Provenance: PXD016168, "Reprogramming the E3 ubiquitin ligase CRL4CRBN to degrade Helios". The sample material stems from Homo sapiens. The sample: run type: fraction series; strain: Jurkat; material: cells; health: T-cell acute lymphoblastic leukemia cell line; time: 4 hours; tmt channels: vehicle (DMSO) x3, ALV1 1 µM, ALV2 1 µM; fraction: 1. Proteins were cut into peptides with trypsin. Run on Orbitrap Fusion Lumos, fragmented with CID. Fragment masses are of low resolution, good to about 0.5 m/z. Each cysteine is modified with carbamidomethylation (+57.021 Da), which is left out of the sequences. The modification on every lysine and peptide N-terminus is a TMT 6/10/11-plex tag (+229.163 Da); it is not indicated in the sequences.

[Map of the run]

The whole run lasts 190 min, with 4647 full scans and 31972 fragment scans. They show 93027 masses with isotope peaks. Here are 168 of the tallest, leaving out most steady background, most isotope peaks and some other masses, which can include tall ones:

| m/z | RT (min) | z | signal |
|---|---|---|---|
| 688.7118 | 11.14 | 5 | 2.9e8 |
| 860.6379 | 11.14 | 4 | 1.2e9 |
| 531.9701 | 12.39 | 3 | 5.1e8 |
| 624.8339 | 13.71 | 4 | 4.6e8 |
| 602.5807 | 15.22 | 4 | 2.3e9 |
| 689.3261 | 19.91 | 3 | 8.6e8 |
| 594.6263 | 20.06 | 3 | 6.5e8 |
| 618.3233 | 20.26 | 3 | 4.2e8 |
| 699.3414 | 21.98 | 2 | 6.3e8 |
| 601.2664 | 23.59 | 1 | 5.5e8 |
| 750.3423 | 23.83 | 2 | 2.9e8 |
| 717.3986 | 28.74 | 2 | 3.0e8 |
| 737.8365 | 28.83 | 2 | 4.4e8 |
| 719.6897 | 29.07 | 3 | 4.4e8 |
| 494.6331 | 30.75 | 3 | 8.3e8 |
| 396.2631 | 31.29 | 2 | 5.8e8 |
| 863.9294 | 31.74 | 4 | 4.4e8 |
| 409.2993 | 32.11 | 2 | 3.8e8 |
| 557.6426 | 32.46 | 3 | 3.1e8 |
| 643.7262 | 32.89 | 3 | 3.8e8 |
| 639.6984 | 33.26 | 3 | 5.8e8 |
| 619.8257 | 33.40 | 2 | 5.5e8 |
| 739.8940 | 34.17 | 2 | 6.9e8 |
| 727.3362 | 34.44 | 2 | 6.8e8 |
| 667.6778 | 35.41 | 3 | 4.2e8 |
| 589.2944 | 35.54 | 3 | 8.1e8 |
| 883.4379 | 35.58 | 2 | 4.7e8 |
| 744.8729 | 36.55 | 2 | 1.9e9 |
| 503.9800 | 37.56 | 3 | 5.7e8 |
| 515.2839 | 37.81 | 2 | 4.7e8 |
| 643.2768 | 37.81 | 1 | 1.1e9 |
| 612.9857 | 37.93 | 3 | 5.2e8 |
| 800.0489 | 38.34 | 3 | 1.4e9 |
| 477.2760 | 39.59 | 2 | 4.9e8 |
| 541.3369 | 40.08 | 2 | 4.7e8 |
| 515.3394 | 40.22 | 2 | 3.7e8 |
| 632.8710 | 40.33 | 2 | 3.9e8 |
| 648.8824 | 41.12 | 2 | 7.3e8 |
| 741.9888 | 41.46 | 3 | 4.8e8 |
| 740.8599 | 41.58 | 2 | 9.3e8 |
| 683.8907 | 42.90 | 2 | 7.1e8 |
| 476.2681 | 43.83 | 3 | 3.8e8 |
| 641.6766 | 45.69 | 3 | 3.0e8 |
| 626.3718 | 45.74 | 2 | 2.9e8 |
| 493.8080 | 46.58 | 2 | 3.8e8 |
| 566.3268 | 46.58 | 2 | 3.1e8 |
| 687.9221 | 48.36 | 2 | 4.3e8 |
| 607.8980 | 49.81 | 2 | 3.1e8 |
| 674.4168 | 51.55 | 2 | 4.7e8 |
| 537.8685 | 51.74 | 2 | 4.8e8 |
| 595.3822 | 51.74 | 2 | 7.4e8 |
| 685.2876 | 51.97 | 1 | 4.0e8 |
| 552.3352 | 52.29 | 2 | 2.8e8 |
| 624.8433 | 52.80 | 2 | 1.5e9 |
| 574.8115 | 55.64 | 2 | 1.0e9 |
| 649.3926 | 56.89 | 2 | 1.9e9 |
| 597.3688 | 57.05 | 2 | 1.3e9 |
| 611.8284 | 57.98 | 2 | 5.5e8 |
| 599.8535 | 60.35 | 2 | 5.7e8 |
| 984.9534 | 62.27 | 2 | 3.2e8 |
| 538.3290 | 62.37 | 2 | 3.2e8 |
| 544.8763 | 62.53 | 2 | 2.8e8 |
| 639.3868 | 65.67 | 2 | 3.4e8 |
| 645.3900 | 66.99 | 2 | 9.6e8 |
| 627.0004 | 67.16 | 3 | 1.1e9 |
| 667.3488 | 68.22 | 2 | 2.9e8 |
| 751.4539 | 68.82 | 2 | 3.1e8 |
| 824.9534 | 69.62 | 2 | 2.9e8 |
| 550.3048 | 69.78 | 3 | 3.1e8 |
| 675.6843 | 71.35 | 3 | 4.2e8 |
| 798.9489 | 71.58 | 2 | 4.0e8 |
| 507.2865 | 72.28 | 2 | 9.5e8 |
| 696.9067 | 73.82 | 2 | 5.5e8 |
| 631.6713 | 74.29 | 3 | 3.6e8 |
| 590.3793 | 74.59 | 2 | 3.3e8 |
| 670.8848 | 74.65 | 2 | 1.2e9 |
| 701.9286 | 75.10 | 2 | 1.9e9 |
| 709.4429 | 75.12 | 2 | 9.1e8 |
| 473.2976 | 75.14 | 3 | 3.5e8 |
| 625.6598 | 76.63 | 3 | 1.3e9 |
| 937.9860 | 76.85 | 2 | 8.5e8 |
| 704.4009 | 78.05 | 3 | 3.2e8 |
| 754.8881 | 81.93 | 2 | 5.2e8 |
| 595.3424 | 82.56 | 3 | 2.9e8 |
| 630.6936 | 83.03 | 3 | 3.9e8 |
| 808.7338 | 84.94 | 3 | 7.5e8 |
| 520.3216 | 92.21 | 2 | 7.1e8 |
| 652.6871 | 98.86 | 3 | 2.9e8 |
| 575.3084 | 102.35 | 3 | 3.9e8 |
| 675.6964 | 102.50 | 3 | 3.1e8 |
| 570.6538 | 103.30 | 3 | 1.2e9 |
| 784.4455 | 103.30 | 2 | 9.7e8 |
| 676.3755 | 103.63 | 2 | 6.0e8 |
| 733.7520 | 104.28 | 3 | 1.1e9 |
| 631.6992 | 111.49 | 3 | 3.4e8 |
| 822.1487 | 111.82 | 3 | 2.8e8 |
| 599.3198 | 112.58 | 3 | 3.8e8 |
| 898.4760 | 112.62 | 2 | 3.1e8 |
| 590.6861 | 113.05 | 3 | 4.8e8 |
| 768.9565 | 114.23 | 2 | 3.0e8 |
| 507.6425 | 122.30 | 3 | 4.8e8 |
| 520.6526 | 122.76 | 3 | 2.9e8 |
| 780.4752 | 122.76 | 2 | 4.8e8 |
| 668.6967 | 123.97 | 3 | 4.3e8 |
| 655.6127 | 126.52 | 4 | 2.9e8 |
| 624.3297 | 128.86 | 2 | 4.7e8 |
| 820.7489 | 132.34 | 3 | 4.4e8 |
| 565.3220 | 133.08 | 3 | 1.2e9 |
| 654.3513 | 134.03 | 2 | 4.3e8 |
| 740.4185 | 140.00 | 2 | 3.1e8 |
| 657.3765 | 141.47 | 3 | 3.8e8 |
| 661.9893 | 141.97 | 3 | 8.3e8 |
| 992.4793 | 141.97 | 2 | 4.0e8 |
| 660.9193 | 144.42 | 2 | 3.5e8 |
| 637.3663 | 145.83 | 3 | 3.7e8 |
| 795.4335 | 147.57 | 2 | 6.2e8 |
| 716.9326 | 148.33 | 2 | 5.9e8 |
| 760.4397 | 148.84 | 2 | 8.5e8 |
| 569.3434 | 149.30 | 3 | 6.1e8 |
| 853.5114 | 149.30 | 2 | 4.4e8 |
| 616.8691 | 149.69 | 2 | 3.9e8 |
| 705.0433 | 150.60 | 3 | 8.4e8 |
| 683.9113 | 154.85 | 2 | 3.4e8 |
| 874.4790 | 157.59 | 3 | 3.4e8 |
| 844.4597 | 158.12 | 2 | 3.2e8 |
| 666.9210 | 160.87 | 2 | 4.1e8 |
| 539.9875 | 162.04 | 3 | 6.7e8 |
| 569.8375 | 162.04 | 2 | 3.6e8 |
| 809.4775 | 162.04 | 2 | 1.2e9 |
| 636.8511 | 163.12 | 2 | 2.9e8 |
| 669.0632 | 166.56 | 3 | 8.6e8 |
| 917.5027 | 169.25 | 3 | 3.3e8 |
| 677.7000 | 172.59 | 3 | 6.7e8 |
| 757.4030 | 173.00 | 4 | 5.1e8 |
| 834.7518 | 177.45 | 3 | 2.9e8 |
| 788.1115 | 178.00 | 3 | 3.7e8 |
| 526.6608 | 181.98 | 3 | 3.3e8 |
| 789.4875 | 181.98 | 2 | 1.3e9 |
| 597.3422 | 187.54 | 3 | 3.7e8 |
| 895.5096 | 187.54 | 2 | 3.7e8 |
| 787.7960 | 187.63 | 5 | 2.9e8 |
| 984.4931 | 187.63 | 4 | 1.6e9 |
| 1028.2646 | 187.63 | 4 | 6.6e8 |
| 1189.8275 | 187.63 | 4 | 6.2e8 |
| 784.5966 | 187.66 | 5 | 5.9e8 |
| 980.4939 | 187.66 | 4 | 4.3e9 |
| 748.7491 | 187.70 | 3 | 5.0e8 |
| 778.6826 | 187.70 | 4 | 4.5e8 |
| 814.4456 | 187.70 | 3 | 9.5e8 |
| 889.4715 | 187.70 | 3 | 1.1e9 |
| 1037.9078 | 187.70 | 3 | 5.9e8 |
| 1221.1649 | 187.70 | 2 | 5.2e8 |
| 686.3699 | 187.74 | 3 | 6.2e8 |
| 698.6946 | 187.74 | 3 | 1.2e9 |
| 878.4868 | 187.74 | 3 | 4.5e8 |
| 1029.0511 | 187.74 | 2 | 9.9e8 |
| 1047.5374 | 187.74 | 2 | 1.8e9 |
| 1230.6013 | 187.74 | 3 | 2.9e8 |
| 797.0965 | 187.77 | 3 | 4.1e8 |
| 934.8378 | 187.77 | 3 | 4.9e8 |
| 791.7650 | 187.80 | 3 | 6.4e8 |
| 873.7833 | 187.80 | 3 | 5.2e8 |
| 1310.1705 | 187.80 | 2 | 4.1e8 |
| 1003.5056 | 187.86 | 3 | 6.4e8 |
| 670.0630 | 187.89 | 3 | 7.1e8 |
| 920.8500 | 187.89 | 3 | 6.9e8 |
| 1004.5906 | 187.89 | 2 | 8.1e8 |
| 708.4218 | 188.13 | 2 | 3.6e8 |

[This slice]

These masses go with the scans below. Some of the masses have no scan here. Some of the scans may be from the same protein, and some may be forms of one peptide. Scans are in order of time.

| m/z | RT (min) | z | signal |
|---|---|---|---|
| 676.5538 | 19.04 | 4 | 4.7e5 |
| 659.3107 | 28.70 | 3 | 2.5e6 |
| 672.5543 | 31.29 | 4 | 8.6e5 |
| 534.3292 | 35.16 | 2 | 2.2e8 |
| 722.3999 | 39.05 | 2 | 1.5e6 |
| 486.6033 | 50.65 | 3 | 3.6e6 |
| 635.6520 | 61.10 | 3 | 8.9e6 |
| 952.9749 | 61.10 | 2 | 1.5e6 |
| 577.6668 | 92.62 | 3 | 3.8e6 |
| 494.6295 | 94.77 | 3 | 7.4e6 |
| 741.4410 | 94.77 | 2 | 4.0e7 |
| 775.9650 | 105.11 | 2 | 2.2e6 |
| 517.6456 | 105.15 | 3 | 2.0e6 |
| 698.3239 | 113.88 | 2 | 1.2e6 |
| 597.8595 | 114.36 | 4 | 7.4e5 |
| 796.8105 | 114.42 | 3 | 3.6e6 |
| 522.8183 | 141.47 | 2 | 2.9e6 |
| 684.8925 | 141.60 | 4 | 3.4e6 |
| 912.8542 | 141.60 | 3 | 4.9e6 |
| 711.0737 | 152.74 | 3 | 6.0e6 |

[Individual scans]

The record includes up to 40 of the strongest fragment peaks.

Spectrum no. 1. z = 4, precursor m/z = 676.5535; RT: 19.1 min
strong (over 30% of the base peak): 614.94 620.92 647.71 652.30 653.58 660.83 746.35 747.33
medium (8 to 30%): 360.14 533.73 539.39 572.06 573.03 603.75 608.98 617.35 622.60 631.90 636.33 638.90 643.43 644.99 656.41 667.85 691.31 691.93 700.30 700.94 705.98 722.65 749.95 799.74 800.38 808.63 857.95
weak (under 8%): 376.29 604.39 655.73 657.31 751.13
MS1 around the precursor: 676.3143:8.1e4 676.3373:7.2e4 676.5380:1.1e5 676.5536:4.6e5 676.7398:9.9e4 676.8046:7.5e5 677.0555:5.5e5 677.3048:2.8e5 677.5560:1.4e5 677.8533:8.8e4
Marked peaks: 376.29 = y(1), 539.39 = y(2), 573.03 = y(7)(2+), 622.60 = y(8)(2+), 705.98 = y(9)(2+), 799.74 = y(11)(2+), 653.58 = y(14)(3+), 617.35 = b(3), 746.35 = b(4), 647.71 = b(9)(2+), 808.63 = y(12)-H3PO4(2+), 620.92 = y(13)(3+) or y(14)-H3PO4(3+), 652.30 = prec-H3PO4(4+), 747.33 = b(4) 13C
Candidate peptides:
* EEEEPM[Oxidation]DTSS[Phospho]VTHTEHYK | possible, 45%
* EEEEPM[Oxidation]DTS[Phospho]SVTHTEHYK | unlikely, 25%
* EEEEPM[Oxidation]DTSSVTHT[Phospho]EHYK | unlikely, 15%
* EEEEPM[Oxidation]DTSSVT[Phospho]HTEHYK | unlikely, 10%
These differ only in where the modification sits.

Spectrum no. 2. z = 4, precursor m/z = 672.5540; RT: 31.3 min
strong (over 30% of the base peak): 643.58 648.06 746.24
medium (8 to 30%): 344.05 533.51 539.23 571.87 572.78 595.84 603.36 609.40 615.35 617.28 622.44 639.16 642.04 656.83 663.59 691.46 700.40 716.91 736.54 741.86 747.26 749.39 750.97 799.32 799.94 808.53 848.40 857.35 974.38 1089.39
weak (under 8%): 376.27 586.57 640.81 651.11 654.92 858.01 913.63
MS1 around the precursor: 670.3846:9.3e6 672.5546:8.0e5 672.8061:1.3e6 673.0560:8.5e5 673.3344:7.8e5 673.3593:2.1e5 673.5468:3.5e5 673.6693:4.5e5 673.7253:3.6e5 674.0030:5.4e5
Marked peaks: 376.27 = y(1), 539.23 = y(2), 572.78 = y(7)(2+), 622.44 = y(8)(2+), 749.39 = y(10)(2+), 799.94 = y(11)(2+), 857.35 = y(12)(2+), 617.28 = b(3), 746.24 = b(4), 974.38 = b(6), 1089.39 = b(7), 639.16 = b(9)(2+), 656.83 = y(9)-H3PO4(2+), 700.40 = y(10)-H3PO4(2+), 750.97 = y(11)-H3PO4(2+), 808.53 = y(12)-H3PO4(2+), 648.06 = prec-H3PO4(4+), 747.26 = b(4) 13C
Candidate peptides:
* EEEEPMDTSS[Phospho]VTHTEHYK | likely, 80%
* EEEEPMDTS[Phospho]SVTHTEHYK | unlikely, 10%
* EEEEPMDTSSVTHT[Phospho]EHYK | unlikely, 5%
These differ only in where the modification sits.

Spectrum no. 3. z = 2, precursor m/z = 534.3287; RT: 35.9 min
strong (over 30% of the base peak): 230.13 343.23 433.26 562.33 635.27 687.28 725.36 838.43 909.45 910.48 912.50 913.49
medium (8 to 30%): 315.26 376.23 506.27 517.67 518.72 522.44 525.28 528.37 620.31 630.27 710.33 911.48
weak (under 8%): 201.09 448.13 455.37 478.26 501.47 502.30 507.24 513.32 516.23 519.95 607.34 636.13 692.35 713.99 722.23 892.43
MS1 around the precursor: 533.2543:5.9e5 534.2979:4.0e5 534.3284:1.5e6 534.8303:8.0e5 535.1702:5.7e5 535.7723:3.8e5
Marked peaks: no assignments
Candidate peptides: no confident match

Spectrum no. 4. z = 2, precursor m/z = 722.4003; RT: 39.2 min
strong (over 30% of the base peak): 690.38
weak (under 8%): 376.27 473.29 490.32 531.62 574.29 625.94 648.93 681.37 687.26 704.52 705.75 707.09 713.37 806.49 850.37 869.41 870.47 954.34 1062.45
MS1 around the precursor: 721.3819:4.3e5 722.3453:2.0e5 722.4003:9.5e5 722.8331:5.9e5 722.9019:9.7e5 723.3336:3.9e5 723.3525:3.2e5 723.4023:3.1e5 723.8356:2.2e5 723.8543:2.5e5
Marked peaks: 376.27 = y(1), 870.47 = y(5), 574.29 = b(4), 713.37 = prec-H2O(2+)
Candidate peptides:
* ATGDIYAM[Oxidation]K | probable, 90%

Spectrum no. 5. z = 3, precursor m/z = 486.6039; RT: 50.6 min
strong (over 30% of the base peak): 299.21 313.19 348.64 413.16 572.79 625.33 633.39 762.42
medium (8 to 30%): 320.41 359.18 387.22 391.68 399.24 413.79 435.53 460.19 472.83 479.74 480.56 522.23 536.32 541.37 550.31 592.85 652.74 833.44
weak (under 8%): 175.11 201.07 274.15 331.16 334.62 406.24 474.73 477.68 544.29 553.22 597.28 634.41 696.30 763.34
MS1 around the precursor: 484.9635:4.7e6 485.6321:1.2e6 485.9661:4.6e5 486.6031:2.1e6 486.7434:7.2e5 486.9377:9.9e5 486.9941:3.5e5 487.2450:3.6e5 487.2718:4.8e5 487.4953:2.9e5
Marked peaks: 175.11 = y(1), 274.15 = y(2), 387.22 = y(3), 633.39 = y(5), 762.42 = y(6), 833.44 = y(7), 550.31 = y(9)(2+), 359.18 = b(1), 625.33 = b(3), 313.19 = b(3)(2+), 696.30 = b(4), 348.64 = b(4)(2+), 413.16 = b(5)(2+), 536.32 = b(7)(2+), 592.85 = b(8)(2+), 541.37 = y(9)-H2O(2+), 331.16 = a(1), 460.19 = a(2), 597.28 = a(3), 480.56 = prec-H2O(3+), 634.41 = y(5) 13C, 763.34 = y(6) 13C
Candidate peptides:
* EEHAEFVLVR | confident, 99%

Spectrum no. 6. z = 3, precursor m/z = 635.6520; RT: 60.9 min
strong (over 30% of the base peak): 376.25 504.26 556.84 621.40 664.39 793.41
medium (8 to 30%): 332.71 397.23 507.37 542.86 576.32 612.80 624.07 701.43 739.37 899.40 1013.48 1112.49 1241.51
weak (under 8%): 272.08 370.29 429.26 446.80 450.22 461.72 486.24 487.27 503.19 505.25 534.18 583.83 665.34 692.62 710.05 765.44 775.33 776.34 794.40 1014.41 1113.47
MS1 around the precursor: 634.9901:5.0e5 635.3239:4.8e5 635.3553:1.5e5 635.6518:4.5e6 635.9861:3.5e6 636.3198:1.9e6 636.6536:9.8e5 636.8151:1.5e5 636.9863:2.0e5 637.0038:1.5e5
Marked peaks: 376.25 = y(1), 504.26 = y(2), 664.39 = y(3), 332.71 = y(3)(2+), 793.41 = y(4), 397.23 = y(4)(2+), 446.80 = y(5)(2+), 583.83 = y(7)(2+), 429.26 = b(2), 576.32 = b(3), 739.37 = b(4), 899.40 = b(5), 450.22 = b(5)(2+), 1013.48 = b(6), 507.37 = b(6)(2+), 1112.49 = b(7), 556.84 = b(7)(2+), 1241.51 = b(8), 621.40 = b(8)(2+), 701.43 = b(9)(2+), 486.24 = y(2)-H2O, 487.27 = y(2)-NH3, 775.33 = y(4)-H2O, 505.25 = y(2) 13C, 794.40 = y(4) 13C, 1014.41 = b(6) 13C, 1113.47 = b(7) 13C
Candidate peptides:
* QAFYCNVECQK | confident, 99%

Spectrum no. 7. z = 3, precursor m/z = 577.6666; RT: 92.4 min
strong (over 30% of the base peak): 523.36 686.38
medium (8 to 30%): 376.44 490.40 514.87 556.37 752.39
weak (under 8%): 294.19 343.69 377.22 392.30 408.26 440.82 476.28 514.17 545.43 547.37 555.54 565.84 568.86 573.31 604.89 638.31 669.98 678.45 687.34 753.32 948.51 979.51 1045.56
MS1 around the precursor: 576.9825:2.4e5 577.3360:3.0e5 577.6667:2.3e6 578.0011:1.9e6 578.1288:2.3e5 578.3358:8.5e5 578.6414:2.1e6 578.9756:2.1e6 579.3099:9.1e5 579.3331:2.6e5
Marked peaks: 523.36 = y(2), 638.31 = y(3), 752.39 = y(4), 948.51 = y(6), 1045.56 = y(7), 573.31 = b(3), 686.38 = b(4), 343.69 = b(4)(2+), 392.30 = b(5)(2+), 440.82 = b(6)(2+), 979.51 = b(7), 490.40 = b(7)(2+), 604.89 = b(9)(2+), 556.37 = b(3)-NH3, 376.44 = y(1) or y(4)(2+), 753.32 = y(4) 13C
Candidate peptides:
* QSQIPPVNDFK | confident, 99%

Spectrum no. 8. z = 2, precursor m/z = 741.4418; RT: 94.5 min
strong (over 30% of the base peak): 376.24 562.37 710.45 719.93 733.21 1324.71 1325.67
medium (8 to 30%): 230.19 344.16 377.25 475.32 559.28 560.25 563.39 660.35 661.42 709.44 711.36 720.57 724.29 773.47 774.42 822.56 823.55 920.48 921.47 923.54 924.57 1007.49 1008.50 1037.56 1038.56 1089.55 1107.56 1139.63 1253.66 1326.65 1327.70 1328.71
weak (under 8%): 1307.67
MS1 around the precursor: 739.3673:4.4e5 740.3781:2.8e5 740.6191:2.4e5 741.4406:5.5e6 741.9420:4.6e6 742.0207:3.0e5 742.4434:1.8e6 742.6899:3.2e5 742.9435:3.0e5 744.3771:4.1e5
Marked peaks: 376.24 = y(1), 475.32 = y(2), 562.37 = y(3), 709.44 = y(4), 822.56 = y(5), 923.54 = y(6), 1037.56 = y(7), 344.16 = b(1), 559.28 = b(3), 660.35 = b(4), 773.47 = b(5), 920.48 = b(6), 1007.49 = b(7), 1089.55 = b(8)-NH3, 377.25 = y(1) 13C
Candidate peptides:
* NTNTLFSVK | confident, 99%

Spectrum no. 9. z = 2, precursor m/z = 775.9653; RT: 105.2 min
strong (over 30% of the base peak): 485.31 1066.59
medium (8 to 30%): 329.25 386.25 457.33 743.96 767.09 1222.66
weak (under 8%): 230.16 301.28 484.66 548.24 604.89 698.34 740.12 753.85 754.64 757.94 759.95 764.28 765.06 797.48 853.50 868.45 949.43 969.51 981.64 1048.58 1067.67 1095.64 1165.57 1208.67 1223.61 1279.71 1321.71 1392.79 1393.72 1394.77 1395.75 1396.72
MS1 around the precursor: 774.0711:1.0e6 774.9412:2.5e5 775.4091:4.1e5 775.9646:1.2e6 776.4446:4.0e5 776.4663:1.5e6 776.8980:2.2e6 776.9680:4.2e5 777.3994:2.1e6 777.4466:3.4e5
Marked peaks: 698.34 = y(6), 797.48 = y(7), 868.45 = y(8), 969.51 = y(9), 1066.59 = y(10), 1165.57 = y(11), 1222.66 = y(12), 329.25 = b(1), 386.25 = b(2), 485.31 = b(3), 853.50 = b(7), 981.64 = b(8), 1095.64 = b(9), 1208.67 = b(10), 1279.71 = b(11), 1048.58 = y(10)-H2O, 301.28 = a(1), 457.33 = a(3), 767.09 = prec-H2O(2+), 1223.61 = y(12) 13C
Candidate peptides:
* VGVPTAVQNLAPR | confident, 99%

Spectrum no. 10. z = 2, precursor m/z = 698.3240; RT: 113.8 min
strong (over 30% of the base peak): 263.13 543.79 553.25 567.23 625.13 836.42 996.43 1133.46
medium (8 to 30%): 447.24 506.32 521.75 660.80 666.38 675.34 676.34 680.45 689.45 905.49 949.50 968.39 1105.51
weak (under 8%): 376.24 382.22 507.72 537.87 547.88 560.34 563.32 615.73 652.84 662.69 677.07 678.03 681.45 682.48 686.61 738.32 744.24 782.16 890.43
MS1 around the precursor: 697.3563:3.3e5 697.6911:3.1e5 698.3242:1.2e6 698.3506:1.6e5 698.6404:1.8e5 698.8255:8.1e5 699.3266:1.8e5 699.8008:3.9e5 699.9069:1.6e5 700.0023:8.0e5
Marked peaks: 263.13 = y(2), 560.34 = y(4), 890.43 = y(7), 506.32 = b(2), 563.32 = b(3), 676.34 = b(4), 836.42 = b(5), 996.43 = b(6), 1133.46 = b(7), 567.23 = b(7)(2+), 615.73 = b(8)(2+), 382.22 = y(3)-H2O, 968.39 = a(6), 1105.51 = a(7), 689.45 = prec-H2O(2+)
Candidate peptides:
* FEGLCCHPF | confident, 99%

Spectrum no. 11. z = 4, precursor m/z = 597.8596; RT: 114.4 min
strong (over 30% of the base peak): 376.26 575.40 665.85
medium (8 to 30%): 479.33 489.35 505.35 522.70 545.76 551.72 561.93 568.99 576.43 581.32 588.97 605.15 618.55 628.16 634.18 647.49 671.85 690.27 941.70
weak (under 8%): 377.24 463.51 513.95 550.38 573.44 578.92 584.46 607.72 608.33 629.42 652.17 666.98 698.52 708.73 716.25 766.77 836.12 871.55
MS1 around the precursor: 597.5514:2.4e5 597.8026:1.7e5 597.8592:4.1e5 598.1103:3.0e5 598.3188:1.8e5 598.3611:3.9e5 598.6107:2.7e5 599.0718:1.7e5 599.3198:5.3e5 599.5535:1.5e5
Marked peaks: 376.26 = y(1), 489.35 = y(2), 647.49 = y(4), 634.18 = y(10)(2+), 561.93 = b(6)(2+), 618.55 = b(7)(2+), 836.12 = b(11)(2+), 871.55 = b(12)(2+), 629.42 = y(4)-H2O, 941.70 = b(14)-H2O(2+), 377.24 = y(1) 13C
Candidate peptides:
* EKPLPVICSTSAASLK | confident, 99%

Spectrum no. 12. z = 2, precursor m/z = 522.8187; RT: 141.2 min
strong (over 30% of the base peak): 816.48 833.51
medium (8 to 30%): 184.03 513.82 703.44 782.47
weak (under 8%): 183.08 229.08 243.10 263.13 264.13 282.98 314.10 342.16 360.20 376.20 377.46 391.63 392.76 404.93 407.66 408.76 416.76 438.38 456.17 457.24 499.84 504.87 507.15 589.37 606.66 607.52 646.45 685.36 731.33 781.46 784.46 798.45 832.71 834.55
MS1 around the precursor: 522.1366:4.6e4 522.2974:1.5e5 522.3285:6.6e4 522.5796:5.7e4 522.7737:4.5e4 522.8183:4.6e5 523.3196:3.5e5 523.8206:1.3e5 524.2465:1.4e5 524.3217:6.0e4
Marked peaks: no assignments
Candidate peptides: no reliable match

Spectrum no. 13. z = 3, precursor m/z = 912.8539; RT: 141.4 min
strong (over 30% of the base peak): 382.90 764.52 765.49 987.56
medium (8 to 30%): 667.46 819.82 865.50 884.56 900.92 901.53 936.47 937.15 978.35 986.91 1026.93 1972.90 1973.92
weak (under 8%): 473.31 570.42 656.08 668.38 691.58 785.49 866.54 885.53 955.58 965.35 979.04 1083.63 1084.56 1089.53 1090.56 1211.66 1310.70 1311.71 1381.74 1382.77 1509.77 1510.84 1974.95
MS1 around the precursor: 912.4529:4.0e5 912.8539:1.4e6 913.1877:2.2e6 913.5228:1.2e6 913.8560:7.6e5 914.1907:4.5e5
Marked peaks: 473.31 = y(2), 570.42 = y(3), 667.46 = y(4), 764.52 = y(5), 382.90 = y(5)(2+), 865.50 = y(6), 785.49 = b(5), 884.56 = b(6), 955.58 = b(7), 1083.63 = b(8), 1211.66 = b(9), 1310.70 = b(10), 656.08 = b(10)(2+), 1381.74 = b(11), 691.58 = b(11)(2+), 1509.77 = b(12), 819.82 = b(13)(2+), 900.92 = b(14)(2+), 1972.90 = b(16), 986.91 = b(16)(2+), 978.35 = b(16)-H2O(2+), 936.47 = y(7) or b(15)(2+), 1026.93 = b(17)-H2O(2+) or b(17)-NH3(2+), 668.38 = y(4) 13C, 765.49 = y(5) 13C, 885.53 = b(6) 13C, 1311.71 = b(10) 13C
Candidate peptides:
* INSQLVAQQVAQQYATPPPPK | confident, 99%

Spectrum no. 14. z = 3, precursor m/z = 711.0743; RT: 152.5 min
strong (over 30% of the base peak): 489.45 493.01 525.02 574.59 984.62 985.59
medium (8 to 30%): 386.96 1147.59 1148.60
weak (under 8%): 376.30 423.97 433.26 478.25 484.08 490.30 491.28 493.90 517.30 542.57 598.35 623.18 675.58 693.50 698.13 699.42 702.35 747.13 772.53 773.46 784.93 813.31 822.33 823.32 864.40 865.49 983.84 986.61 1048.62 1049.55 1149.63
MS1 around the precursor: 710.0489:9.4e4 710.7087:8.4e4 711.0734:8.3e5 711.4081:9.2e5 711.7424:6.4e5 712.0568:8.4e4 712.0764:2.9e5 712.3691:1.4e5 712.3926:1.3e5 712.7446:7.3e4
Marked peaks: 376.30 = y(1), 489.45 = y(2), 675.58 = y(4), 772.53 = y(5), 386.96 = y(5)(2+), 984.62 = y(7), 493.01 = y(7)(2+), 542.57 = y(8)(2+), 517.30 = b(3), 864.40 = b(6), 1048.62 = b(8), 525.02 = b(8)(2+), 1147.59 = b(9), 574.59 = b(9)(2+), 490.30 = y(2) 13C, 1049.55 = b(8) 13C
Candidate peptides:
* SEAPSYIAVPDPSVLK | confident, 99%

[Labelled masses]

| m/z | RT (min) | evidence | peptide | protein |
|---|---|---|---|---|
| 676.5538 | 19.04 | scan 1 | EEEEPM[Oxidation]DTSS[Phospho]VTHTEHYK (site uncertain) | HNRNPR |
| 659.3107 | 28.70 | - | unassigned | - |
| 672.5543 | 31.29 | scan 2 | EEEEPMDTSS[Phospho]VTHTEHYK (site uncertain) | HNRNPR |
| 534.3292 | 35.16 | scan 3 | unassigned | - |
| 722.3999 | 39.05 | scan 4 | ATGDIYAM[Oxidation]K | CIT |
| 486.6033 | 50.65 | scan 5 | EEHAEFVLVR | SATB1 (or a close relative) |
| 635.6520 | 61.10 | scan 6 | QAFYCNVECQK | SMYD2 |
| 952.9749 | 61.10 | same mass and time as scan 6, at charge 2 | QAFYCNVECQK | SMYD2 |
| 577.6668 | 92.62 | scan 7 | QSQIPPVNDFK | SCML2 |
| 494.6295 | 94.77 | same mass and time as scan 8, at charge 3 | NTNTLFSVK | SATB1 |
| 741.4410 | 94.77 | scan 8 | NTNTLFSVK | SATB1 |
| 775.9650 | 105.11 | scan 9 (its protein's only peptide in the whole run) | VGVPTAVQNLAPR | PABPC4 (rests on one peptide) |
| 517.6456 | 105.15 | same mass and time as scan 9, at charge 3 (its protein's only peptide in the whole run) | VGVPTAVQNLAPR | PABPC4 (rests on one peptide) |
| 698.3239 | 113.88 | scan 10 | FEGLCCHPF | CIT |
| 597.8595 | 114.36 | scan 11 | EKPLPVICSTSAASLK | SCML2 |
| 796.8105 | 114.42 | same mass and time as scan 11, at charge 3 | EKPLPVICSTSAASLK | SCML2 |
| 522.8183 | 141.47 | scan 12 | unassigned | - |
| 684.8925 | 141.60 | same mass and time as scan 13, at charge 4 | INSQLVAQQVAQQYATPPPPK | RYBP |
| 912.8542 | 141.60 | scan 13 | INSQLVAQQVAQQYATPPPPK | RYBP |
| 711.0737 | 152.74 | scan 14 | SEAPSYIAVPDPSVLK | SCML2 |

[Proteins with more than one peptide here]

- Scans 4 and 10: 2 peptides of Citron Rho-interacting kinase (CIT, O14578). These scans cover residues 118-126 and 351-359 of its 2027 residues.
- Scans 5 and 8: 2 peptides of DNA-binding protein SATB1 (SATB1, Q01826). These scans cover residues 93-102 and 736-744 of its 763 residues. 1 of the peptides could also come from a close relative.
- Scans 7, 11 and 14: 3 peptides of Sex comb on midleg-like protein 2 (SCML2, Q9UQR0). These scans cover residues 54-64, 317-332 and 606-621 of its 700 residues.